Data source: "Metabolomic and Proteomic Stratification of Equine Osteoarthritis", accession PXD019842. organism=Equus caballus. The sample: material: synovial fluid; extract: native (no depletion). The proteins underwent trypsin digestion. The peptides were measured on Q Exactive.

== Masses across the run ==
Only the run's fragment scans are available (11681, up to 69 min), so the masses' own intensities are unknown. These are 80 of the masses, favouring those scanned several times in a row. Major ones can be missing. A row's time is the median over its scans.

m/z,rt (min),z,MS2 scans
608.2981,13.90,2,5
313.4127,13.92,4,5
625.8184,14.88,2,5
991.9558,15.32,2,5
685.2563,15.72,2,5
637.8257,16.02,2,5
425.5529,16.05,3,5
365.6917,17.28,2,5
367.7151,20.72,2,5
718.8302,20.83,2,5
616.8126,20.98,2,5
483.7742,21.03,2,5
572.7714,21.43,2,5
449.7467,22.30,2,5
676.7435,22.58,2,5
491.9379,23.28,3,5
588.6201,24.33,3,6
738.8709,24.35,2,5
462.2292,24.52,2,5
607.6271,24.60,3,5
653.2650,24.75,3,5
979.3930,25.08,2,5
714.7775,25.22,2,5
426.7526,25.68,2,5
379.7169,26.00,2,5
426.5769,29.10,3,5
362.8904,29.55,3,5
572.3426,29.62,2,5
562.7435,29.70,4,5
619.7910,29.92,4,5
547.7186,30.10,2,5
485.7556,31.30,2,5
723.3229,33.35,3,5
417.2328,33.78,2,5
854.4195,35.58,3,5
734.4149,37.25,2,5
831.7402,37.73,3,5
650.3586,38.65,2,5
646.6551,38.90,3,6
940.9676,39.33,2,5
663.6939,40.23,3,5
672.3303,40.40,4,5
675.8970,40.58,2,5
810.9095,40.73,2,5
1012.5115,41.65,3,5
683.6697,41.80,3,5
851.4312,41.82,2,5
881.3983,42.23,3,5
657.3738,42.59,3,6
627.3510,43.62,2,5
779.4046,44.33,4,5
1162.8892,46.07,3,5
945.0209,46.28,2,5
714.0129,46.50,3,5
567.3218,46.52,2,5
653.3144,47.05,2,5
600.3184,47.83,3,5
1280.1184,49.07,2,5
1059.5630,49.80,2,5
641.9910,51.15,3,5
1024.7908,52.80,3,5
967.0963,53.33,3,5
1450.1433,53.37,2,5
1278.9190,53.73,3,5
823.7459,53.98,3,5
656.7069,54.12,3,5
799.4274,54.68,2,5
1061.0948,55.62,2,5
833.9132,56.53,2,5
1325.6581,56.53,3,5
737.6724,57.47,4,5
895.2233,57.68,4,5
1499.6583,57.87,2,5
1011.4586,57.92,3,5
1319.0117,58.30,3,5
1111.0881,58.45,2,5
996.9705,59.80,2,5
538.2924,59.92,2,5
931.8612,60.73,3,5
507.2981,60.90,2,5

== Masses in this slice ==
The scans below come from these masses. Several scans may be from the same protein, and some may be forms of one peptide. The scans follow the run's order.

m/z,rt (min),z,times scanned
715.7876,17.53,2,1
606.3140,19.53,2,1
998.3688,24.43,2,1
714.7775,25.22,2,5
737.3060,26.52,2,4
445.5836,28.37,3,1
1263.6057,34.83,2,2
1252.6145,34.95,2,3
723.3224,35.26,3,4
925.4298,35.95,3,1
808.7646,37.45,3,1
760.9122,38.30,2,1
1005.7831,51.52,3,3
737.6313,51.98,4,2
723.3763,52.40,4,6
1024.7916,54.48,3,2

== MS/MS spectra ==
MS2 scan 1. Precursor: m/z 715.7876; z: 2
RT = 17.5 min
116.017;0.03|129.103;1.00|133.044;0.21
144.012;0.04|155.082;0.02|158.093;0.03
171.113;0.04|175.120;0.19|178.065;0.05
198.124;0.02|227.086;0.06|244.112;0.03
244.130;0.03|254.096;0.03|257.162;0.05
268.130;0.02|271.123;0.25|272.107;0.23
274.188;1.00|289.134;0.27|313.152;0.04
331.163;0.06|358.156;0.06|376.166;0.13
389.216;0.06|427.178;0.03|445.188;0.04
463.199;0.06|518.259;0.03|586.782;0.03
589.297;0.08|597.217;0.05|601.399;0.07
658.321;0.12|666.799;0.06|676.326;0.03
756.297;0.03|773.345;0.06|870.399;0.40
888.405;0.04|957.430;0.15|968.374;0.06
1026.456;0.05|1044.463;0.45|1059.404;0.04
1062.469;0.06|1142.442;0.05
Fragment ions:
m/z 274.188: y2
m/z 1044.463: y10-H3PO4
m/z 870.399: y8-H3PO4
m/z 289.134: b2
m/z 271.123: b2-H2O
m/z 272.107: b2-NH3
m/z 133.044: a1
m/z 175.120: y1
m/z 957.430: y9-H3PO4
m/z 376.166: b3
m/z 658.321: y6-H3PO4
m/z 589.297: y5
m/z 463.199: b4
m/z 773.345: y7-H3PO4
m/z 968.374: y8
m/z 389.216: y3
m/z 666.799: p-H3PO4^2
m/z 358.156: b3-H2O
m/z 1142.442: y10
m/z 257.162: y2-NH3
m/z 1059.404: b10-H3PO4
m/z 445.188: b4-H2O
m/z 586.782: y11-H3PO4^2
m/z 518.259: y4
m/z 756.297: y6
m/z 158.093: y1-NH3
Proposed peptides:
1. C[+57.0215]KSSPDS[+79.9663]AEDVR (0.99)
From: Alpha-2-HS-glycoprotein (AHSG, A0A5F5Q0V8)

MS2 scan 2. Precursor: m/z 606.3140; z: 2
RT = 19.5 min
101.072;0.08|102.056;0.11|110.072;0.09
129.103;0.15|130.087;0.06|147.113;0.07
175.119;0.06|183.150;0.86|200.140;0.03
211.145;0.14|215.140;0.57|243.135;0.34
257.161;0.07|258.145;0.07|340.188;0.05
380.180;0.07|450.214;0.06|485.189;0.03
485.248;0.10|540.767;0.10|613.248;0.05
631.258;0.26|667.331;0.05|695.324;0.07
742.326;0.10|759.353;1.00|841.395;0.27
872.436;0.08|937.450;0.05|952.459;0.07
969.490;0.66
Fragment ions:
m/z 969.490: y8
m/z 215.140: a2
m/z 243.135: b2
m/z 129.103: y1-H2O
m/z 102.056: Imm-E
m/z 485.248: y8^2
m/z 540.767: y9-H2O^2
m/z 110.072: Imm-H
m/z 872.436: y7
m/z 101.072: Imm-Q
m/z 258.145: y2-NH3
m/z 257.161: y2-H2O
m/z 147.113: y1
m/z 695.324: internal PAM[+15.9949]EHL
m/z 952.459: y8-NH3
m/z 130.087: y1-NH3
m/z 937.450: b8
m/z 340.188: b3
Proposed peptides:
1. LEPAM[+15.9949]EHLQK (0.35)
2. something unlisted (0.65)
From: Cilia and flagella associated protein 46 (CFAP46, A0A5F5PEF1), if the peptide is right

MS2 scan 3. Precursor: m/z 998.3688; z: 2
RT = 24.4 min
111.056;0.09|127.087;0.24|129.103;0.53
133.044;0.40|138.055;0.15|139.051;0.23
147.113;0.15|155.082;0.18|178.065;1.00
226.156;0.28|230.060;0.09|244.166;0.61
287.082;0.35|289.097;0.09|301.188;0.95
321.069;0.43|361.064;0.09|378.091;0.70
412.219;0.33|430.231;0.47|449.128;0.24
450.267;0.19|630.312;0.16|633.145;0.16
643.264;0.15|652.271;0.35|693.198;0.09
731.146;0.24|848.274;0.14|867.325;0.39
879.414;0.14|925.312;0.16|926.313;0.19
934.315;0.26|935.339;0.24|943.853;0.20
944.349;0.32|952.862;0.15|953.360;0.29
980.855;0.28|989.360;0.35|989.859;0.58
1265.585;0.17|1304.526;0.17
Fragment ions:
m/z 301.188: y3
m/z 378.091: b3
m/z 244.166: y2
m/z 989.859: p-NH3^2
m/z 129.103: y1-H2O
m/z 430.231: y4
m/z 321.069: b2
m/z 133.044: a1
m/z 989.360: p-H2O^2
m/z 412.219: y4-H2O
m/z 226.156: y2-H2O
m/z 449.128: b4
m/z 731.146: b6
m/z 127.087: internal GP-CO
m/z 155.082: internal GP
m/z 1265.585: y11
m/z 630.312: y6
m/z 925.312: b16^2
m/z 147.113: y1
m/z 848.274: b14^2
m/z 289.097: internal C[+57.0215]GA
Proposed peptides:
1. C[+57.0215]C[+57.0215]GAEDKEAC[+57.0215]FAEEGPK plus a calcium ion in place of two protons (+37.947 Da), site not determined (0.90)
From: a variant or close relative of Albumin (ALB, P35747)

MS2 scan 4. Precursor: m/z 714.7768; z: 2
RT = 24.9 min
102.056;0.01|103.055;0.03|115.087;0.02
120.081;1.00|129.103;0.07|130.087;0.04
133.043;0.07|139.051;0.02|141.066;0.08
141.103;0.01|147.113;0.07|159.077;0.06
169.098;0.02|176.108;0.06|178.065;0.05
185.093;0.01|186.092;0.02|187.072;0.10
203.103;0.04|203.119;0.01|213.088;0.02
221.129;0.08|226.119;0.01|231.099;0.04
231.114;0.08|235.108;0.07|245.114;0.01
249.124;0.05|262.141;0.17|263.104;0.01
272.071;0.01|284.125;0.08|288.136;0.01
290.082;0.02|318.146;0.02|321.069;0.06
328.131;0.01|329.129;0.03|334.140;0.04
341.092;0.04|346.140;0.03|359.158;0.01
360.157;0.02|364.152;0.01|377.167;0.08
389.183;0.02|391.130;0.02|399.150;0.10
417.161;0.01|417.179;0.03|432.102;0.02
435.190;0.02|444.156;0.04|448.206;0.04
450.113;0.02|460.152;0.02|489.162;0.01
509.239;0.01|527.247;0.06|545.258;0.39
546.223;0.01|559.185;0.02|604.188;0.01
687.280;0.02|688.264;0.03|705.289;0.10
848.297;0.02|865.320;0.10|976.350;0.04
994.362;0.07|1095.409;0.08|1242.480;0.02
Fragment ions:
m/z 120.081: Imm-F
m/z 545.258: y5
m/z 262.141: y2
m/z 399.150: internal PADD
m/z 705.289: y6
m/z 187.072: b2
m/z 865.320: y7
m/z 1095.409: y9
m/z 284.125: internal PAD
m/z 377.167: y3
m/z 231.114: internal FT-H2O
m/z 221.129: internal FT-CO
m/z 147.113: y1
m/z 994.362: y8
m/z 235.108: internal DF-CO
m/z 129.103: y1-H2O
m/z 133.043: Imm-C(cam)
m/z 321.069: internal C[+57.0215]C[+57.0215]
m/z 527.247: y5-H2O
m/z 159.077: a2
m/z 249.124: internal FT
m/z 231.099: internal TE
m/z 448.206: y4
m/z 334.140: b3
m/z 976.350: y8-H2O
m/z 444.156: internal C[+57.0215]PAD
m/z 130.087: y1-NH3
m/z 203.103: internal TE-CO
m/z 329.129: internal C[+57.0215]PA
m/z 346.140: internal DFT-H2O
m/z 417.179: b4-H2O
m/z 688.264: y6-NH3
m/z 432.102: internal EC[+57.0215]C[+57.0215]-H2O
m/z 213.088: internal TE-H2O
m/z 687.280: y6-H2O
m/z 169.098: internal PA
m/z 450.113: internal EC[+57.0215]C[+57.0215]
m/z 848.297: y7-NH3
m/z 435.190: b4
m/z 391.130: internal TEC[+57.0215]
m/z 1242.480: y10
m/z 290.082: internal EC[+57.0215]
m/z 141.103: internal PA-CO
m/z 272.071: internal EC[+57.0215]-H2O
m/z 245.114: y2-NH3
m/z 546.223: b5-H2O
m/z 263.104: internal DF
m/z 364.152: internal DFT
m/z 359.158: y3-H2O
m/z 102.056: Imm-E
m/z 489.162: internal C[+57.0215]C[+57.0215]PA
Proposed peptides:
1. ADFTEC[+57.0215]C[+57.0215]PADDK (0.99)
From: Albumin (ALB, P35747)

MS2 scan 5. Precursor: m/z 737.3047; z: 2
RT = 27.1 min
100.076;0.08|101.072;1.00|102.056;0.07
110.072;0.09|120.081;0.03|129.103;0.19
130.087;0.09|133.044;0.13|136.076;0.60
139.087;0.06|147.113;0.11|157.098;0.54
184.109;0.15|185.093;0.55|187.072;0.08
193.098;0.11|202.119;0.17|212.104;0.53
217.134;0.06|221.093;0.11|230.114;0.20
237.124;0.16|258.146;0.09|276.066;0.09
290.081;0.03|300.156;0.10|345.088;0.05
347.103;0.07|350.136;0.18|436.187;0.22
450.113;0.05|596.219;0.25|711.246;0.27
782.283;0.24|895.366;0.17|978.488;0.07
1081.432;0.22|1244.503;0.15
Fragment ions: none
Proposed peptides: unassigned

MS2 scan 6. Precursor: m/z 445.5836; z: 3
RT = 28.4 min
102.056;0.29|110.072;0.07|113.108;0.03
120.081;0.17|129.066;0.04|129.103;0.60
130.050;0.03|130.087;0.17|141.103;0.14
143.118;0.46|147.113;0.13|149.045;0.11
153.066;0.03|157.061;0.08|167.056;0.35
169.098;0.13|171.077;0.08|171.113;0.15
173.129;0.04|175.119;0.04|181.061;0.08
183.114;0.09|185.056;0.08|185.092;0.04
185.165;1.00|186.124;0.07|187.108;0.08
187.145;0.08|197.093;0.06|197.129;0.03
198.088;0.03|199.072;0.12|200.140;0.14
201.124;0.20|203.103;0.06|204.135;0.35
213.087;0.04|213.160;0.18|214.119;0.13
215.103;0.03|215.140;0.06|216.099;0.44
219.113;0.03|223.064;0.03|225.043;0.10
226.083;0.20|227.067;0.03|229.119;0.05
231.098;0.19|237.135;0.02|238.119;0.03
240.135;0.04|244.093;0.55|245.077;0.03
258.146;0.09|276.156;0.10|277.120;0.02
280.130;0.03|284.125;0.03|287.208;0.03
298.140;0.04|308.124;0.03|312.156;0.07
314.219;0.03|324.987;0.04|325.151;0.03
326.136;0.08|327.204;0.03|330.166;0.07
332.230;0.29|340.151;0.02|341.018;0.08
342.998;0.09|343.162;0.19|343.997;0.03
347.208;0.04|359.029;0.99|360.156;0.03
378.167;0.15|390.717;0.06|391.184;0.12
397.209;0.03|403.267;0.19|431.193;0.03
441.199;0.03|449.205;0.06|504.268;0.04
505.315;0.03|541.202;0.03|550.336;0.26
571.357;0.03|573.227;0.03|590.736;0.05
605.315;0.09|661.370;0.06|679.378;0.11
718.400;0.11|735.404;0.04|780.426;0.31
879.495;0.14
Fragment ions:
m/z 185.165: a2
m/z 129.103: y1-H2O
m/z 780.426: y6
m/z 102.056: Imm-E
m/z 332.230: y2
m/z 550.336: y4
m/z 343.162: internal VNE
m/z 403.267: y3
m/z 213.160: b2
m/z 120.081: Imm-F
m/z 130.087: y1-NH3
m/z 378.167: internal TEF
m/z 879.495: y7
m/z 147.113: y1
m/z 679.378: y5
m/z 312.156: internal EVT-H2O
m/z 330.166: internal EVT
m/z 449.205: internal TEFA
m/z 390.717: y6^2
m/z 661.370: y5-H2O
m/z 325.151: internal VNE-H2O
m/z 327.204: b3
m/z 314.219: y2-H2O
m/z 360.156: internal TEF-H2O
Proposed peptides:
1. LVNEVTEFAK[+57.0215]K (0.70)
2. something unlisted (0.30)
From: Albumin (ALB, P35747), if the peptide is right

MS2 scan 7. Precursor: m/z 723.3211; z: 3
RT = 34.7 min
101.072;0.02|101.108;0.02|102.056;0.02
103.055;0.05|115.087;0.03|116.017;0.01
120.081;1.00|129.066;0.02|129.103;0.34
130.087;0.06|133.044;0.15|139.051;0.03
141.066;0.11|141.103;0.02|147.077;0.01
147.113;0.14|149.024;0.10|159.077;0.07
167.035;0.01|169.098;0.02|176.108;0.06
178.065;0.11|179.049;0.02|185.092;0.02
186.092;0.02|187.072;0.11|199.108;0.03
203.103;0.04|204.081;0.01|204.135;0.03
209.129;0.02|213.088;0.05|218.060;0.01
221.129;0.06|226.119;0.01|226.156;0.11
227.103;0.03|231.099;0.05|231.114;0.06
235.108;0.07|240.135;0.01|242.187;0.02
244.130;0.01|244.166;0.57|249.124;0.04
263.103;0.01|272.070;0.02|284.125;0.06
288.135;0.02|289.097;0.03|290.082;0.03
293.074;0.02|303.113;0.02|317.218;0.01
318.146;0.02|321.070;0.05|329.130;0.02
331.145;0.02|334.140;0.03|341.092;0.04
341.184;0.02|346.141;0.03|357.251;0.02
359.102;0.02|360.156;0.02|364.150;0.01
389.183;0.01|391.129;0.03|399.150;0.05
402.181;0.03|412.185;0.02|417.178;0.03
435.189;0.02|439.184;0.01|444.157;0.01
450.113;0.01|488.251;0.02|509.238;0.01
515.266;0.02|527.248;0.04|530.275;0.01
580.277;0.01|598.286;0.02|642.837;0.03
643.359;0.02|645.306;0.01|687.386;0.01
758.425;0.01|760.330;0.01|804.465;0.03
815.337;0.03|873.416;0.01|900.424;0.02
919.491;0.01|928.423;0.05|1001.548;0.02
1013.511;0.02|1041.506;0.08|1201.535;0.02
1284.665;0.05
Relative to scan 4, this peptide measures about 739.40 Da heavier. Recurring here: scan 4's b2, b3, b4 and y1. Moved by the same mass: that scan's y2 to 1001.548 (y9 here), y5 to 1284.665 (y12 here).
Fragment ions:
m/z 120.081: Imm-F
m/z 244.166: y2
m/z 129.103: y1-H2O
m/z 133.044: Imm-C(cam)
m/z 147.113: y1
m/z 226.156: y2-H2O
m/z 187.072: b2
m/z 159.077: a2
m/z 235.108: internal DF-CO
m/z 231.114: internal FT-H2O
m/z 221.129: internal FT-CO
m/z 284.125: internal PAD
m/z 130.087: y1-NH3
m/z 1284.665: y12
m/z 231.099: internal TE
m/z 321.070: internal C[+57.0215]C[+57.0215]
m/z 399.150: internal PADD
m/z 213.088: internal TE-H2O
m/z 249.124: internal FT
m/z 527.248: internal PADDK
m/z 203.103: internal TE-CO
m/z 289.097: internal AGC[+57.0215]
m/z 642.837: y12^2
m/z 290.082: internal EC[+57.0215]
m/z 346.141: internal DFT-H2O
m/z 417.178: b4-H2O
m/z 391.129: internal TEC[+57.0215]
m/z 334.140: b3
m/z 402.181: internal AGC[+57.0215]L
m/z 129.066: internal AG
m/z 101.108: Imm-K
m/z 272.070: internal EC[+57.0215]-H2O
m/z 101.072: internal AG-CO
m/z 293.074: internal C[+57.0215]C[+57.0215]-CO
m/z 331.145: internal GC[+57.0215]L
m/z 169.098: internal PA
m/z 357.251: y3
m/z 435.189: b4
m/z 102.056: Imm-E
m/z 329.130: internal C[+57.0215]PA
m/z 141.103: internal PA-CO
m/z 1001.548: y9
m/z 598.286: internal PADDKA
m/z 687.386: y6
m/z 364.150: internal DFT
m/z 758.425: y7
m/z 263.103: internal DF
m/z 218.060: internal GC[+57.0215]
m/z 450.113: internal EC[+57.0215]C[+57.0215]
m/z 444.157: internal C[+57.0215]PAD
m/z 244.130: internal DK
Proposed peptides:
1. ADFTEC[+57.0215]C[+57.0215]PADDKAGC[+57.0215]LIPK (0.99)
From: a variant or close relative of Albumin (ALB, P35747)

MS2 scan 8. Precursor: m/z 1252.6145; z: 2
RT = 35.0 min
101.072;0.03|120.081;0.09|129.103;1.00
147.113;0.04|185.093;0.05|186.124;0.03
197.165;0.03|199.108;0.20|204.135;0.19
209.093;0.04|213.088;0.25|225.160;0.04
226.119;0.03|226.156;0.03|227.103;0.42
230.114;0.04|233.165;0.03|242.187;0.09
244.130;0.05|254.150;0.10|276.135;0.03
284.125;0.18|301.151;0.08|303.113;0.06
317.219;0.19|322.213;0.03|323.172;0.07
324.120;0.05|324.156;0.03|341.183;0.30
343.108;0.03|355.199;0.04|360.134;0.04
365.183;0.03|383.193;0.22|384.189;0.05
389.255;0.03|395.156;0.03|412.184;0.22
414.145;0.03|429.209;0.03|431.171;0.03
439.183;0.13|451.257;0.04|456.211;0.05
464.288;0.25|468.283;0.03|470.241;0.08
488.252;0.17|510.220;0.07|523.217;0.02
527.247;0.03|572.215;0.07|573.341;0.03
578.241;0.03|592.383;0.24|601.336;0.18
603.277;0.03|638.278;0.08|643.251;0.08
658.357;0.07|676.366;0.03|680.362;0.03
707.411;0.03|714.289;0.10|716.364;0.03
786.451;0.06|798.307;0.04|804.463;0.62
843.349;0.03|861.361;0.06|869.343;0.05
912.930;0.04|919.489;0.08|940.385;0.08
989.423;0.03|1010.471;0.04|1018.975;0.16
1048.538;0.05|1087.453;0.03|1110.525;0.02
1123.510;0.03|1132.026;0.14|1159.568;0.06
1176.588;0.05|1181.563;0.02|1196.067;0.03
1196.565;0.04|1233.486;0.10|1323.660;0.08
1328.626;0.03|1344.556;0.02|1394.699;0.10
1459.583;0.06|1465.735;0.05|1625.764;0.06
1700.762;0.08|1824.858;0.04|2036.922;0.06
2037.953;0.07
Fragment ions:
m/z 129.103: y1-H2O
m/z 804.463: y7
m/z 341.183: internal PDK
m/z 464.288: y4
m/z 592.383: y5
m/z 412.184: internal PDAQ
m/z 317.219: y3
m/z 204.135: y2
m/z 601.336: internal PDKFL
m/z 284.125: internal PDA
m/z 488.252: internal PDKF
m/z 1018.975: y18^2
m/z 1132.026: y20^2
m/z 439.183: internal PEPD
m/z 1394.699: y12
m/z 120.081: Imm-F
m/z 242.187: b2
m/z 1700.762: b15
m/z 1323.660: y11
m/z 643.251: internal PDAQC[+57.0215]A
m/z 919.489: y8
m/z 638.278: internal PEPDAQ
m/z 510.220: internal PEPDA
m/z 572.215: internal PDAQC[+57.0215]
m/z 658.357: internal PDKFLG
m/z 1625.764: y14
m/z 1159.568: y10-NH3
m/z 303.113: internal C[+57.0215]AA
m/z 786.451: y7-H2O
m/z 1176.588: y10
m/z 456.211: internal DPDK
m/z 1465.735: y13
m/z 1048.538: y9
m/z 1196.565: y21^2 iso1
m/z 1010.471: y18-NH3^2
m/z 355.199: internal KPE
m/z 912.930: y16^2
m/z 1824.858: y16
m/z 451.257: b4-NH3
m/z 225.160: b2-NH3
m/z 360.134: internal AQC[+57.0215]
m/z 147.113: y1
m/z 431.171: internal AQC[+57.0215]A
m/z 186.124: y2-H2O
m/z 324.156: internal PEP
m/z 1123.510: y20-NH3^2
m/z 680.362: b6
m/z 389.255: internal KFL
m/z 322.213: b3-NH3
m/z 707.411: y6
m/z 468.283: b4
m/z 101.072: Imm-Q
m/z 1196.067: y21^2
m/z 1328.626: b12
m/z 1181.563: b11
m/z 1110.525: b10
Proposed peptides:
1. LKPEPDAQC[+57.0215]AAFQEDPDKFLGK (0.99)
From: Albumin (ALB, P35747)

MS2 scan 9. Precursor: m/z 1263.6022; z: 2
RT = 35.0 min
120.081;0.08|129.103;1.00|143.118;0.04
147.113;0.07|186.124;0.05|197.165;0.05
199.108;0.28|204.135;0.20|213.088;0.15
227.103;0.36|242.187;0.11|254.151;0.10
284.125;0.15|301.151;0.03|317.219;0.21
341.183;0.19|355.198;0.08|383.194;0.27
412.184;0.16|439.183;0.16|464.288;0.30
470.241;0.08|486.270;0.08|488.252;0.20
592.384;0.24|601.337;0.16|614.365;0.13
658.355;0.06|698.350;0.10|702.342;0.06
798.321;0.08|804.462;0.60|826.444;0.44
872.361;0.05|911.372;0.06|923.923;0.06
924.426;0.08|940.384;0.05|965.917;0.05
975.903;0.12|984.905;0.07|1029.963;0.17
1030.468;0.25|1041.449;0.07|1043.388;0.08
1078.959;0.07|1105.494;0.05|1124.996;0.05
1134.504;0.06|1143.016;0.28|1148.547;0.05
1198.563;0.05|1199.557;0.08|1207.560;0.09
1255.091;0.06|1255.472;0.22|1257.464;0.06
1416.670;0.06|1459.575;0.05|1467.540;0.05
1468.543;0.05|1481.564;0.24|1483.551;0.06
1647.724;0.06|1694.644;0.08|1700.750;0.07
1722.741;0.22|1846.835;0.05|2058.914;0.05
Against scan 8, this peptide measures about 21.98 Da heavier. Recurring here: scan 8's b2, y1, y2, y3, y4, y5 and y7. Shifted by that mass: that scan's b15 to 1722.741, y10 to 1198.563, y12 to 1416.670, y14 to 1647.724, y16 to 1846.835.
Fragment ions:
m/z 129.103: y1-H2O
m/z 804.462: y7
m/z 464.288: y4
m/z 1143.016: y20^2
m/z 1030.468: y18^2 iso1
m/z 592.384: y5
m/z 1722.741: b15
m/z 317.219: y3
m/z 488.252: internal PDKF
m/z 204.135: y2
m/z 341.183: internal PDK
m/z 1029.963: y18^2
m/z 601.337: internal PDKFL
m/z 439.183: internal PEPD
m/z 412.184: internal PDAQ
m/z 284.125: internal PDA
m/z 242.187: b2
m/z 924.426: y16^2 iso1
m/z 120.081: Imm-F
m/z 355.198: internal KPE
m/z 147.113: y1
m/z 1134.504: y20-NH3^2
m/z 1416.670: y12
m/z 923.923: y16^2
m/z 658.355: internal PDKFLG
m/z 1647.724: y14
m/z 1255.091: p-NH3^2
m/z 2058.914: y18
m/z 1198.563: y10
m/z 1846.835: y16
m/z 186.124: y2-H2O
m/z 1105.494: b19^2
Proposed peptides:
1. LKPEPDAQC[+57.0215]AAFQEDPDKFLGK and a sodium ion in place of a proton (+21.982 Da), position not fixed by the fragments (0.90)
From: Albumin (ALB, P35747)

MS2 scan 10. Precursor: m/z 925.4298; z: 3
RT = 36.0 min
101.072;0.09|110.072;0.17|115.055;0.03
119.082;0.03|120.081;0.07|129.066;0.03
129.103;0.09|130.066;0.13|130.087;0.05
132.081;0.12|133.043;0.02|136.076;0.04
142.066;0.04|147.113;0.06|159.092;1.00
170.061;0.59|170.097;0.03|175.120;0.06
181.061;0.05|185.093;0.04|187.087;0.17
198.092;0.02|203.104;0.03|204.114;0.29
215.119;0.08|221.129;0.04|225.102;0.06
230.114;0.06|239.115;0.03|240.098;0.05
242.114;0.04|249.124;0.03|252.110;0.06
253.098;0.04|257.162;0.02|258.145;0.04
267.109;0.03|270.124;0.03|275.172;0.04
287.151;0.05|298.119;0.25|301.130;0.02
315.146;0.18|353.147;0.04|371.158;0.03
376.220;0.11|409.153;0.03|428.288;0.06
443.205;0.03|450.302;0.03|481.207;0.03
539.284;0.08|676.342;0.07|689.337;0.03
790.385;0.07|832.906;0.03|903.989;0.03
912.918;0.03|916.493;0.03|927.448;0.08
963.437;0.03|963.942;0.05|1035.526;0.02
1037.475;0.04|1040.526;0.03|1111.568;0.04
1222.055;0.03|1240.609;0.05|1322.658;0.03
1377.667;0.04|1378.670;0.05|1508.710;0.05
Fragment ions:
m/z 159.092: Imm-W
m/z 298.119: b2-NH3
m/z 315.146: b2
m/z 110.072: Imm-H
m/z 376.220: y3
m/z 129.103: y1-H2O
m/z 101.072: Imm-Q
m/z 539.284: y4
m/z 927.448: y7
m/z 120.081: Imm-F
m/z 676.342: y5
m/z 790.385: y6
m/z 147.113: y1
m/z 252.110: internal HN
m/z 230.114: internal TQ
m/z 1240.609: y10
m/z 130.087: y1-NH3
m/z 1508.710: y12
m/z 287.151: a2
m/z 963.942: y16^2 iso1
m/z 1378.670: y11 iso1
m/z 258.145: y2-NH3
m/z 1111.568: y9
m/z 185.093: internal TT-H2O
m/z 1377.667: y11
m/z 275.172: y2
m/z 136.076: Imm-Y
m/z 221.129: internal TF-CO
m/z 912.918: y15^2
m/z 1222.055: y21-NH3^2
m/z 1040.526: y8
m/z 963.437: y16^2
m/z 267.109: internal HE
m/z 249.124: internal TF
m/z 832.906: y14^2
m/z 239.115: internal HE-CO
m/z 443.205: b3
m/z 203.104: internal TT
m/z 689.337: y11^2
m/z 409.153: internal FTC[+57.0215]
m/z 257.162: y2-H2O
m/z 301.130: internal HY
m/z 133.043: Imm-C(cam)
Proposed peptides:
1. WQQGTTFTC[+57.0215]GVMHEALHNHYTQK (0.99)
From: a variant or close relative of Immunoglobulin heavy constant mu (IGHM, A0A3Q2I9S7)

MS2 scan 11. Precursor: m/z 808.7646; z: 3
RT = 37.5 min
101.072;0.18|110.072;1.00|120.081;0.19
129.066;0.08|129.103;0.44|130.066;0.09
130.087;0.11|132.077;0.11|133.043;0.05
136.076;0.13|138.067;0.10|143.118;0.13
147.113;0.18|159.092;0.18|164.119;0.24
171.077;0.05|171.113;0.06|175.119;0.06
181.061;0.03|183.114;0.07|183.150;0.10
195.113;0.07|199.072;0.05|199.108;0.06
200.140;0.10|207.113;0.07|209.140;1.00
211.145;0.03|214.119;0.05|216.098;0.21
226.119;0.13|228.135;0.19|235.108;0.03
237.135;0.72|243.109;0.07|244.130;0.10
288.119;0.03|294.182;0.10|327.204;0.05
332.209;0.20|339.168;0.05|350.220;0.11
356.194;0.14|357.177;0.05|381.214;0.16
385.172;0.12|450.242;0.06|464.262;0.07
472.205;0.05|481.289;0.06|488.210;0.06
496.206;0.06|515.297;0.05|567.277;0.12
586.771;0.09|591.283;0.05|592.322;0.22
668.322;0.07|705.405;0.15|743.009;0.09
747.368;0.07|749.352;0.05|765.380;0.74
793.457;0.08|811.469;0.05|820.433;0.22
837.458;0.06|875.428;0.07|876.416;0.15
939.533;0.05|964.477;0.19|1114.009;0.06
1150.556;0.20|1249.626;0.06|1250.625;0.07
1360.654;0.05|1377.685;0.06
Fragment ions:
m/z 110.072: Imm-H
m/z 209.140: a2
m/z 765.380: y7
m/z 237.135: b2
m/z 129.103: y1-H2O
m/z 592.322: b5
m/z 820.433: b7
m/z 332.209: b3-H2O
m/z 1150.556: y10
m/z 228.135: internal LN
m/z 120.081: Imm-F
m/z 964.477: y9
m/z 159.092: Imm-W
m/z 101.072: Imm-Q
m/z 147.113: y1
m/z 381.214: y3
m/z 705.405: b6
m/z 876.416: y8-NH3
m/z 356.194: internal LNQ
m/z 226.119: internal QP
m/z 567.277: y5
m/z 385.172: internal PTGE
m/z 130.087: y1-NH3
m/z 350.220: b3
m/z 294.182: y2
m/z 200.140: internal LN-CO
m/z 244.130: internal DK
m/z 243.109: internal NQ
m/z 207.113: internal SF-CO
m/z 464.262: b4
m/z 1250.625: y11 iso1
m/z 875.428: y8-H2O
m/z 668.322: y6
m/z 747.368: y7-H2O
m/z 171.113: internal PT-CO
m/z 199.108: internal PT
m/z 1249.626: y11
m/z 1377.685: y12
m/z 1360.654: y12-NH3
m/z 472.205: internal PTGES
m/z 357.177: internal QID
m/z 327.204: internal VLN
m/z 515.297: b9-H2O^2
m/z 288.119: internal TGE
m/z 235.108: internal SF
Proposed peptides:
1. HVLNQIDKVQVWAQPTGESFK (0.99)
From: Alpha-2-HS-glycoprotein (AHSG, A0A5F5Q0V8)

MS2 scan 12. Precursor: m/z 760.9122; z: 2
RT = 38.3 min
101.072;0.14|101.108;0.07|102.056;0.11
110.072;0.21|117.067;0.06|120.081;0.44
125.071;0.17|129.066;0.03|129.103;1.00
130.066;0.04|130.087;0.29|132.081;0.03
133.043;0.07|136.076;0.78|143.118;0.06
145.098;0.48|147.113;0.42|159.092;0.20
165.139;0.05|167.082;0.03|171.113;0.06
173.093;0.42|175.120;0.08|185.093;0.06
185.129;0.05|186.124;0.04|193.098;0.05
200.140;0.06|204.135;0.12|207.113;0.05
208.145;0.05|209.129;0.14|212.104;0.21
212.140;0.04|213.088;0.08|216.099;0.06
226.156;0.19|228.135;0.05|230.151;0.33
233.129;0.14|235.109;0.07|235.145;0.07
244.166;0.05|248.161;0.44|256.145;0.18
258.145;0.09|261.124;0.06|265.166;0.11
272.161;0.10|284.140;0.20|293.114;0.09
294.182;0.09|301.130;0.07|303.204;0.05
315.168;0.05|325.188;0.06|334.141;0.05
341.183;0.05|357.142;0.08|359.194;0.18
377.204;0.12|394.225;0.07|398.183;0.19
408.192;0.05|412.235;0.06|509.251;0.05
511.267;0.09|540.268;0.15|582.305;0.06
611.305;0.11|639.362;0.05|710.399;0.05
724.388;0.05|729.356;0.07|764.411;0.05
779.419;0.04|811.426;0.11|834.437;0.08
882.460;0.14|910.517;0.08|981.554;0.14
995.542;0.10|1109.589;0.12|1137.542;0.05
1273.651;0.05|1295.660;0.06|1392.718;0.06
Fragment ions:
m/z 129.103: y1-H2O
m/z 136.076: Imm-Y
m/z 248.161: y2
m/z 147.113: y1
m/z 230.151: y2-H2O
m/z 130.087: y1-NH3
m/z 284.140: internal PW
m/z 159.092: Imm-W
m/z 226.156: b2
m/z 398.183: internal PWN
m/z 256.145: internal PW-CO
m/z 359.194: y3-H2O
m/z 540.268: y4
m/z 209.129: b2-NH3
m/z 882.460: y8
m/z 981.554: b9
m/z 377.204: y3
m/z 1109.589: y10
m/z 811.426: y7
m/z 611.305: y5
m/z 102.056: Imm-E
m/z 995.542: y9
m/z 272.161: internal LAS
m/z 511.267: internal PWNL
m/z 293.114: internal YE
m/z 910.517: b8
m/z 235.109: internal AY
m/z 301.130: internal WN
m/z 101.108: a1
m/z 394.225: b3-H2O
m/z 200.140: internal NL-CO
m/z 582.305: internal PWNLA
m/z 1295.660: y11
m/z 412.235: b3
m/z 1392.718: y12
m/z 208.145: b2-H2O
m/z 639.362: b5
m/z 228.135: internal NL
m/z 509.251: b4-NH3
m/z 724.388: y6
m/z 185.129: internal LA
m/z 207.113: internal AY-CO
m/z 710.399: b6
m/z 1273.651: b11
m/z 779.419: b7-H2O
Proposed peptides:
1. KPWNLASLAYETK (0.99)
From: Complement component C9 (C9, P48770)

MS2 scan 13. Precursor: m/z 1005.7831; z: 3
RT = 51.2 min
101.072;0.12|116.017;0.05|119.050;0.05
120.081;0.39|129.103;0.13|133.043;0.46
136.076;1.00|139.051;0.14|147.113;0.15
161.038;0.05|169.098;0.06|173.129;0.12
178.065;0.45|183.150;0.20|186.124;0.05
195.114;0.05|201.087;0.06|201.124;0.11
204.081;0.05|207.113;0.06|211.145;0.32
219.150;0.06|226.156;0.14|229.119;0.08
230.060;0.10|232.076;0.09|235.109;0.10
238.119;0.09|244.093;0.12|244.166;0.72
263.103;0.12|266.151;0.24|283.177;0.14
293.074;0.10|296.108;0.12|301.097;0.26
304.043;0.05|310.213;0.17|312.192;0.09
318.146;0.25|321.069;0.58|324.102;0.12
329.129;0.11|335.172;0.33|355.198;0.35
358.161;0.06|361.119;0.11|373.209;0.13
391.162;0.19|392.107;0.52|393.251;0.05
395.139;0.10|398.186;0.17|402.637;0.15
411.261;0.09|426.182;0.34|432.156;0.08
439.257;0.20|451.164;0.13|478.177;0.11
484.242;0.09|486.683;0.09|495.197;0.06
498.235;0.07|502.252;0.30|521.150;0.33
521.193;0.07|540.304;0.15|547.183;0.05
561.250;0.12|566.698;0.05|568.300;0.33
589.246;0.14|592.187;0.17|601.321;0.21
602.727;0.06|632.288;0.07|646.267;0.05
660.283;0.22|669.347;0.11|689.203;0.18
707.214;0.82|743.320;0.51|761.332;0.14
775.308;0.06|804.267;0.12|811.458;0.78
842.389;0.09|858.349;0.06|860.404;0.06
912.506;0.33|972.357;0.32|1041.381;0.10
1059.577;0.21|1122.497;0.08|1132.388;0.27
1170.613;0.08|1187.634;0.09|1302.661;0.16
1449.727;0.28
Fragment ions:
m/z 136.076: Imm-Y
m/z 707.214: b6
m/z 811.458: y7
m/z 244.166: y2
m/z 321.069: b2
m/z 392.107: b3
m/z 133.043: a1
m/z 120.081: Imm-F
m/z 355.198: y3-H2O
m/z 426.182: internal PPAC[+57.0215]
m/z 912.506: y8
m/z 568.300: internal PLVEE
m/z 521.150: b4
m/z 211.145: internal PL
m/z 972.357: b9
m/z 502.252: y4
m/z 1449.727: y12
m/z 1132.388: b10
m/z 266.151: internal PPA
m/z 660.283: internal PPAC[+57.0215]YA
m/z 601.321: y5
m/z 1059.577: y9
m/z 439.257: internal PLVE
m/z 183.150: internal PL-CO
m/z 391.162: internal FDQ
m/z 689.203: b6-H2O
m/z 310.213: internal PLV
m/z 592.187: b5
m/z 1302.661: y11
m/z 147.113: y1
m/z 589.246: internal PPAC[+57.0215]Y
m/z 226.156: y2-H2O
m/z 129.103: y1-H2O
m/z 373.209: y3
m/z 263.103: internal FD
m/z 173.129: internal TV-CO
m/z 804.267: b7
m/z 101.072: Imm-Q
m/z 296.108: internal C[+57.0215]Y-CO
m/z 324.102: internal C[+57.0215]Y
m/z 244.093: internal DQ
m/z 201.124: internal TV
m/z 329.129: internal PAC[+57.0215]
m/z 361.119: internal C[+57.0215]AE
m/z 293.074: a2
m/z 395.139: internal AC[+57.0215]Y
m/z 235.109: internal YA
m/z 411.261: internal TPLV
m/z 232.076: internal C[+57.0215]A
m/z 312.192: internal TPL
m/z 1187.634: y10
m/z 484.242: y4-H2O
m/z 1170.613: y10-NH3
m/z 229.119: internal VE
m/z 432.156: internal C[+57.0215]AEA
m/z 358.161: internal VEE
m/z 169.098: internal PA
m/z 207.113: internal YA-CO
m/z 201.087: internal AE
m/z 204.081: internal C[+57.0215]A-CO
m/z 195.114: internal PP
Proposed peptides:
1. C[+57.0215]C[+57.0215]AEADPPAC[+57.0215]YATVFDQFTPLVEEPK (0.99)
From: a variant or close relative of Albumin (ALB, P35747)

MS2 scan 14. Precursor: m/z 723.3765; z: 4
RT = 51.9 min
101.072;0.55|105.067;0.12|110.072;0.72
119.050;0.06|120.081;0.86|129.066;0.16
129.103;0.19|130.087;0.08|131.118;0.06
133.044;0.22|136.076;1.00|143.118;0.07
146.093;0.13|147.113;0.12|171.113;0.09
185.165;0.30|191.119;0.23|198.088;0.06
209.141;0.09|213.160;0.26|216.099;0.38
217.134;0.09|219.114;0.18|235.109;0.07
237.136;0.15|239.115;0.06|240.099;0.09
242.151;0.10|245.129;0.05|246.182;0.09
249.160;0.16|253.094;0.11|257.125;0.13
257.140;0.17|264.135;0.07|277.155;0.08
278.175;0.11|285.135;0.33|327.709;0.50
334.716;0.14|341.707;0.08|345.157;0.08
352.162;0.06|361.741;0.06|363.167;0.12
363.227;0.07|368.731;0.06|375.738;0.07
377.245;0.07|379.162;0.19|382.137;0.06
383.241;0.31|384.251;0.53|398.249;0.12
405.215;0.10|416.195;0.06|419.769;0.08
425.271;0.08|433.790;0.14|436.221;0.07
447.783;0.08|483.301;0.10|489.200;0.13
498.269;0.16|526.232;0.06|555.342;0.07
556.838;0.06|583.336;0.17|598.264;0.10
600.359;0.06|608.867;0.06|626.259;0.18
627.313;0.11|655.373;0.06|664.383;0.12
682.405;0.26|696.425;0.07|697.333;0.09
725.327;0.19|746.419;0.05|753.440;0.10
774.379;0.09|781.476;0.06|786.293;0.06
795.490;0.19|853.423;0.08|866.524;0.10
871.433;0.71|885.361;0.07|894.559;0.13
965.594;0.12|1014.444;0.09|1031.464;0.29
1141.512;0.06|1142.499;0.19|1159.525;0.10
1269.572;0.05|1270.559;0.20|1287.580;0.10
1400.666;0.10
Fragment ions:
m/z 136.076: Imm-Y
m/z 120.081: Imm-F
m/z 110.072: Imm-H
m/z 871.433: y7
m/z 101.072: Imm-Q
m/z 216.099: internal SQ
m/z 285.135: b2
m/z 383.241: y3
m/z 185.165: internal LV-CO
m/z 1031.464: y8
m/z 213.160: internal LV
m/z 682.405: b6
m/z 191.119: internal AF-CO
m/z 133.044: Imm-C(cam)
m/z 1270.559: y10-NH3
m/z 725.327: internal PFEDHV
m/z 129.103: y1-H2O
m/z 795.490: b7
m/z 379.162: internal SQY
m/z 1142.499: y9-NH3
m/z 626.259: internal PFEDH
m/z 219.114: internal AF
m/z 583.336: b5
m/z 257.140: a2
m/z 498.269: y4
m/z 249.160: internal YL-CO
m/z 237.136: internal HV
m/z 489.200: internal PFED
m/z 894.559: b8
m/z 257.125: internal QQ
m/z 965.594: b9
m/z 398.249: b7^2
m/z 147.113: y1
m/z 664.383: b12^2
m/z 363.167: internal FSQ
m/z 253.094: internal DH
m/z 627.313: y5
m/z 1287.580: y10
m/z 1159.525: y9
m/z 405.215: internal QYL
m/z 483.301: b9^2
m/z 242.151: internal LQ
m/z 1400.666: y11
m/z 217.134: internal PF-CO
m/z 774.379: y6
m/z 171.113: internal GL
m/z 209.141: internal HV-CO
m/z 246.182: y2
m/z 1014.444: y8-NH3
m/z 345.157: internal FSQ-H2O
m/z 341.707: b6^2
m/z 130.087: y1-NH3
m/z 447.783: b8^2
m/z 277.155: internal YL
m/z 853.423: y7-H2O
m/z 235.109: internal FS
m/z 555.342: a5
m/z 143.118: internal GL-CO
m/z 436.221: y7^2
m/z 1141.512: y9-H2O
m/z 655.373: b12-H2O^2
m/z 352.162: internal DHV
m/z 556.838: b10^2
m/z 600.359: b11^2
m/z 382.137: internal EDH
m/z 526.232: internal FSQY
m/z 198.088: internal SQ-H2O
m/z 245.129: internal PF
m/z 1269.572: y10-H2O
Proposed peptides:
1. HFKGLVLVAFSQYLQQC[+57.0215]PFEDHVK (0.99)
From: Albumin (ALB, P35747)

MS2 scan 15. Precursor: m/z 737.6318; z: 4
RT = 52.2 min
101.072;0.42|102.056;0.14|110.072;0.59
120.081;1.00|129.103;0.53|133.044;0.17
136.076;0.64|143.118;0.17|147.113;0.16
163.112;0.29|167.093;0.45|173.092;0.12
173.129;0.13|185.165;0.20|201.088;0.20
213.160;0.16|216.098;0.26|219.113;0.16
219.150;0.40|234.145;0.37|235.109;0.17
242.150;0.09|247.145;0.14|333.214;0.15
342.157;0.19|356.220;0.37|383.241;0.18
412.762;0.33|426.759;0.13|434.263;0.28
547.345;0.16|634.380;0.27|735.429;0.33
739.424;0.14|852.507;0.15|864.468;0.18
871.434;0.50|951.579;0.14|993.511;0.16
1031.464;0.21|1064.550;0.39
Fragment ions:
m/z 120.081: Imm-F
m/z 136.076: Imm-Y
m/z 110.072: Imm-H
m/z 129.103: y1-H2O
m/z 871.434: y7
m/z 167.093: a1
m/z 101.072: Imm-Q
m/z 216.098: internal SQ
m/z 1031.464: y8
m/z 185.165: internal LV-CO
m/z 342.157: b2
m/z 383.241: y3
m/z 133.044: Imm-C(cam)
m/z 235.109: internal FS
m/z 213.160: internal LV
m/z 219.113: internal AF
m/z 147.113: y1
m/z 852.507: b7
m/z 951.579: b8
m/z 102.056: Imm-E
m/z 247.145: b6^3
m/z 739.424: b6
m/z 426.759: b7^2
m/z 242.150: internal LQ
Proposed peptides:
1. H[+57.0215]FKGLVLVAFSQYLQQC[+57.0215]PFEDHVK (0.30)
2. [+57.0215]-HFKGLVLVAFSQYLQQC[+57.0215]PFEDHVK (0.05)
3. something unlisted (0.65)
These differ only in where the modification sits.
From: Albumin (ALB, P35747), if the peptide is right

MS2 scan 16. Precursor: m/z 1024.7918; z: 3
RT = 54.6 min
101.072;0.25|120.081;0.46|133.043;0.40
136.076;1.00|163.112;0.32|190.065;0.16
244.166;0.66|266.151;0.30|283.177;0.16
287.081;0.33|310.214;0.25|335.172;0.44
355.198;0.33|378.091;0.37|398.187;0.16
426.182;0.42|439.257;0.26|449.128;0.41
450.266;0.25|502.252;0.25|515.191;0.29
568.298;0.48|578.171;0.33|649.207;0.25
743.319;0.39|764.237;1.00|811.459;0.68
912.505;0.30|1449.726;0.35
Fragment ions:
m/z 136.076: Imm-Y
m/z 764.237: b6
m/z 811.459: y7
m/z 244.166: y2
m/z 568.298: internal PLVEE
m/z 120.081: Imm-F
m/z 426.182: internal PPAC[+57.0215]
m/z 449.128: b3
m/z 133.043: Imm-C(cam)
m/z 378.091: b2
m/z 1449.726: y12
m/z 578.171: b4
m/z 355.198: y3-H2O
m/z 266.151: internal PPA
m/z 912.505: y8
m/z 439.257: internal PLVE
m/z 101.072: Imm-Q
m/z 649.207: b5
m/z 502.252: y4
m/z 310.214: internal PLV
m/z 190.065: a1
Proposed peptides:
1. [+57.0215]-C[+57.0215]C[+57.0215]AEADPPAC[+57.0215]YATVFDQFTPLVEEPK (0.40)
2. something unlisted (0.60)
From: a variant or close relative of Albumin (ALB, P35747), if the peptide is right

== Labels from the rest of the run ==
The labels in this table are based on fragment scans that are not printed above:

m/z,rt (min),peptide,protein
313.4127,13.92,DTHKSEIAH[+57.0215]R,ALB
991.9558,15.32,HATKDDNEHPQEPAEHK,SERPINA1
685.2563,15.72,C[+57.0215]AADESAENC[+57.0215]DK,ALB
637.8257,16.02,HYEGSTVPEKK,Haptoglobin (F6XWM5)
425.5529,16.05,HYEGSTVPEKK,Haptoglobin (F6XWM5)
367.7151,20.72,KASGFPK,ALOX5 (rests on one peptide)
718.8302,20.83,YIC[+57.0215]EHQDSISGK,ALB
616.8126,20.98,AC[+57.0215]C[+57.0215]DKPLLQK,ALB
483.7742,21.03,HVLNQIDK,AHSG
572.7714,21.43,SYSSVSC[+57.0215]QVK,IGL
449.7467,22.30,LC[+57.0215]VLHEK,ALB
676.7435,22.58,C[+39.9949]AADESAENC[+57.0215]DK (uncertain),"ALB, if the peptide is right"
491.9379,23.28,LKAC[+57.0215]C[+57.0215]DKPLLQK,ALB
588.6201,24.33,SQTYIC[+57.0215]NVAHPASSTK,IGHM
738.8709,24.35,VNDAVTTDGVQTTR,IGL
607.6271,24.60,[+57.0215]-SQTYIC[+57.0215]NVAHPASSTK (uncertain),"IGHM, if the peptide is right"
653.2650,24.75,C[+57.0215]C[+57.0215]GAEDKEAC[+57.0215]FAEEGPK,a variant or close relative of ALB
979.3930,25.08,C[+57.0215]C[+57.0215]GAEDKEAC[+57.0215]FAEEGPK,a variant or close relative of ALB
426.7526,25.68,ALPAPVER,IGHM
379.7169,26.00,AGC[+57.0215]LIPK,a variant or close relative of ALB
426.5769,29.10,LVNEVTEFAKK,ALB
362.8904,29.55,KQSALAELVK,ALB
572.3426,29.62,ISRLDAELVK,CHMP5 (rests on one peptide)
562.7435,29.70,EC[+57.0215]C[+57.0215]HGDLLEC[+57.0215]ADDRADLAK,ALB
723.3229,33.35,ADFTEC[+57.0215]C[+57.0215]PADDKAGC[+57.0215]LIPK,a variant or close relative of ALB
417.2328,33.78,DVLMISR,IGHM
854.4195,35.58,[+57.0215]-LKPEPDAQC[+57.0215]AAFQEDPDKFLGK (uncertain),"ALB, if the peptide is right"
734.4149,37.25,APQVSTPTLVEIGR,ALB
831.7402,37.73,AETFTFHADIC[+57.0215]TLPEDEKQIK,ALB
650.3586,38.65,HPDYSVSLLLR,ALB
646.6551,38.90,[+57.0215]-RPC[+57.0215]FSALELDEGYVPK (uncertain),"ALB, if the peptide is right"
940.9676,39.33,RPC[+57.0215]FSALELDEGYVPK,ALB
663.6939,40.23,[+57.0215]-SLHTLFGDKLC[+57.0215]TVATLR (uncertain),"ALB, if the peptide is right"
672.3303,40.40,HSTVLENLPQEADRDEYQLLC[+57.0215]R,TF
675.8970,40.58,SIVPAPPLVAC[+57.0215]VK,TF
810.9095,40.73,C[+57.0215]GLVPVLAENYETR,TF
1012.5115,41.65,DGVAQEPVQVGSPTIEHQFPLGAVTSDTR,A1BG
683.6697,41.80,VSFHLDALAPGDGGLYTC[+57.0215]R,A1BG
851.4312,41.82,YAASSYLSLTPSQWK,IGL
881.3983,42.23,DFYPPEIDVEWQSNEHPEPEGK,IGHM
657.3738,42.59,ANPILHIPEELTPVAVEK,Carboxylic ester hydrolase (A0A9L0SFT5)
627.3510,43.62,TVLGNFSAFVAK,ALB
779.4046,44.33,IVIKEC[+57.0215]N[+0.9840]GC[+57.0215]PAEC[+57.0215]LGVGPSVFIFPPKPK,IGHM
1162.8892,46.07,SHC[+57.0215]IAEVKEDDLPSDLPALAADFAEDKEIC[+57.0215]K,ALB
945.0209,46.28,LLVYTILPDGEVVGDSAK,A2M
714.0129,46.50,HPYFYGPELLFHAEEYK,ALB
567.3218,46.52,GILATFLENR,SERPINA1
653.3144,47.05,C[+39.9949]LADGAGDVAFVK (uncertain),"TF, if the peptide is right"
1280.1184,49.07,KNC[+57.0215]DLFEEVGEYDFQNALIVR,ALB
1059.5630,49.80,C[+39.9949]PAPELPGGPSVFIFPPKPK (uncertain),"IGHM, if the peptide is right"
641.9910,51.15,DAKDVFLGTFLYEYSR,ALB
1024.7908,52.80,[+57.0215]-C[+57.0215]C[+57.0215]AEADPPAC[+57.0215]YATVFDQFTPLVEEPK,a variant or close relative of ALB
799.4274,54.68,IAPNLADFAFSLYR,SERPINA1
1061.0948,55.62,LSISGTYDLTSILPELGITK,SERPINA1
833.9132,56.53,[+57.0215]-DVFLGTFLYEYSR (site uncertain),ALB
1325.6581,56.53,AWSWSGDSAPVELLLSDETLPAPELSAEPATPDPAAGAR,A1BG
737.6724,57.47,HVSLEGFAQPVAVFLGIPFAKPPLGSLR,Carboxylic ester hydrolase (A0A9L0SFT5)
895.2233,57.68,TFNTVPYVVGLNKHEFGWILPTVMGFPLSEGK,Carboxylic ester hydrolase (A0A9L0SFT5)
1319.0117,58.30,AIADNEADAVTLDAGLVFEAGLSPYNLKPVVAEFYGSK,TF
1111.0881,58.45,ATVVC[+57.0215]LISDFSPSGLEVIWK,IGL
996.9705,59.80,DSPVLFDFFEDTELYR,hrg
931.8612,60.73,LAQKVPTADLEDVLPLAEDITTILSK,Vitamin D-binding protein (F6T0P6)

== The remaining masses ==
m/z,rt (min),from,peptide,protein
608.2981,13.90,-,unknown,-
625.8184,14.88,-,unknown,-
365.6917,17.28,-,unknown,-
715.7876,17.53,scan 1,C[+57.0215]KSSPDS[+79.9663]AEDVR,AHSG
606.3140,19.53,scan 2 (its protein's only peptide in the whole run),LEPAM[+15.9949]EHLQK (only a guess),"CFAP46, if the peptide is right (rests on one peptide)"
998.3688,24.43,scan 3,"C[+57.0215]C[+57.0215]GAEDKEAC[+57.0215]FAEEGPK, carrying a calcium ion in place of two protons (+37.947 Da) at an undetermined site",a variant or close relative of ALB
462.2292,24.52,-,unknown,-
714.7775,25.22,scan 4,ADFTEC[+57.0215]C[+57.0215]PADDK,ALB
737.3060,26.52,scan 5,unknown,-
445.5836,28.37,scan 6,LVNEVTEFAK[+57.0215]K (uncertain),"ALB, if the peptide is right"
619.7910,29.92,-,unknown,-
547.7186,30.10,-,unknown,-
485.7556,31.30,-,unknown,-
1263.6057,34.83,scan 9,"LKPEPDAQC[+57.0215]AAFQEDPDKFLGK plus a sodium ion in place of a proton (+21.982 Da), site not determined",ALB
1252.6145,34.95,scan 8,LKPEPDAQC[+57.0215]AAFQEDPDKFLGK,ALB
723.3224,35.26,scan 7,ADFTEC[+57.0215]C[+57.0215]PADDKAGC[+57.0215]LIPK,a variant or close relative of ALB
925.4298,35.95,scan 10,WQQGTTFTC[+57.0215]GVMHEALHNHYTQK,a variant or close relative of IGHM
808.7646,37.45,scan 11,HVLNQIDKVQVWAQPTGESFK,AHSG
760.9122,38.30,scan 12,KPWNLASLAYETK,C9
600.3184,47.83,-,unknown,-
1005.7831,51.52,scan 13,C[+57.0215]C[+57.0215]AEADPPAC[+57.0215]YATVFDQFTPLVEEPK,a variant or close relative of ALB
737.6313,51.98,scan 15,H[+57.0215]FKGLVLVAFSQYLQQC[+57.0215]PFEDHVK (only a guess),"ALB, if the peptide is right"
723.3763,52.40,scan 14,HFKGLVLVAFSQYLQQC[+57.0215]PFEDHVK,ALB
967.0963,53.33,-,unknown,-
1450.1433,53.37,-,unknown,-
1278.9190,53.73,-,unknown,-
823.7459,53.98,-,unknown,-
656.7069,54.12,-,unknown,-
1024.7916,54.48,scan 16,[+57.0215]-C[+57.0215]C[+57.0215]AEADPPAC[+57.0215]YATVFDQFTPLVEEPK (only a guess),"a variant or close relative of ALB, if the peptide is right"
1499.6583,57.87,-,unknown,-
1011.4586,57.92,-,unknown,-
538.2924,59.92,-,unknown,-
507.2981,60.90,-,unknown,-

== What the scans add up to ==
- Scans 1 and 11: 2 peptides of Alpha-2-HS-glycoprotein (AHSG, A0A5F5Q0V8). These scans cover residues 58-78 and 131-142 of its 363 residues.
- Scans 3, 4, 7, 8, 9, 13 and 14: 6 peptides of Albumin (ALB, P35747) or of its close relatives. Scans 6, 15 and 16 may belong here too.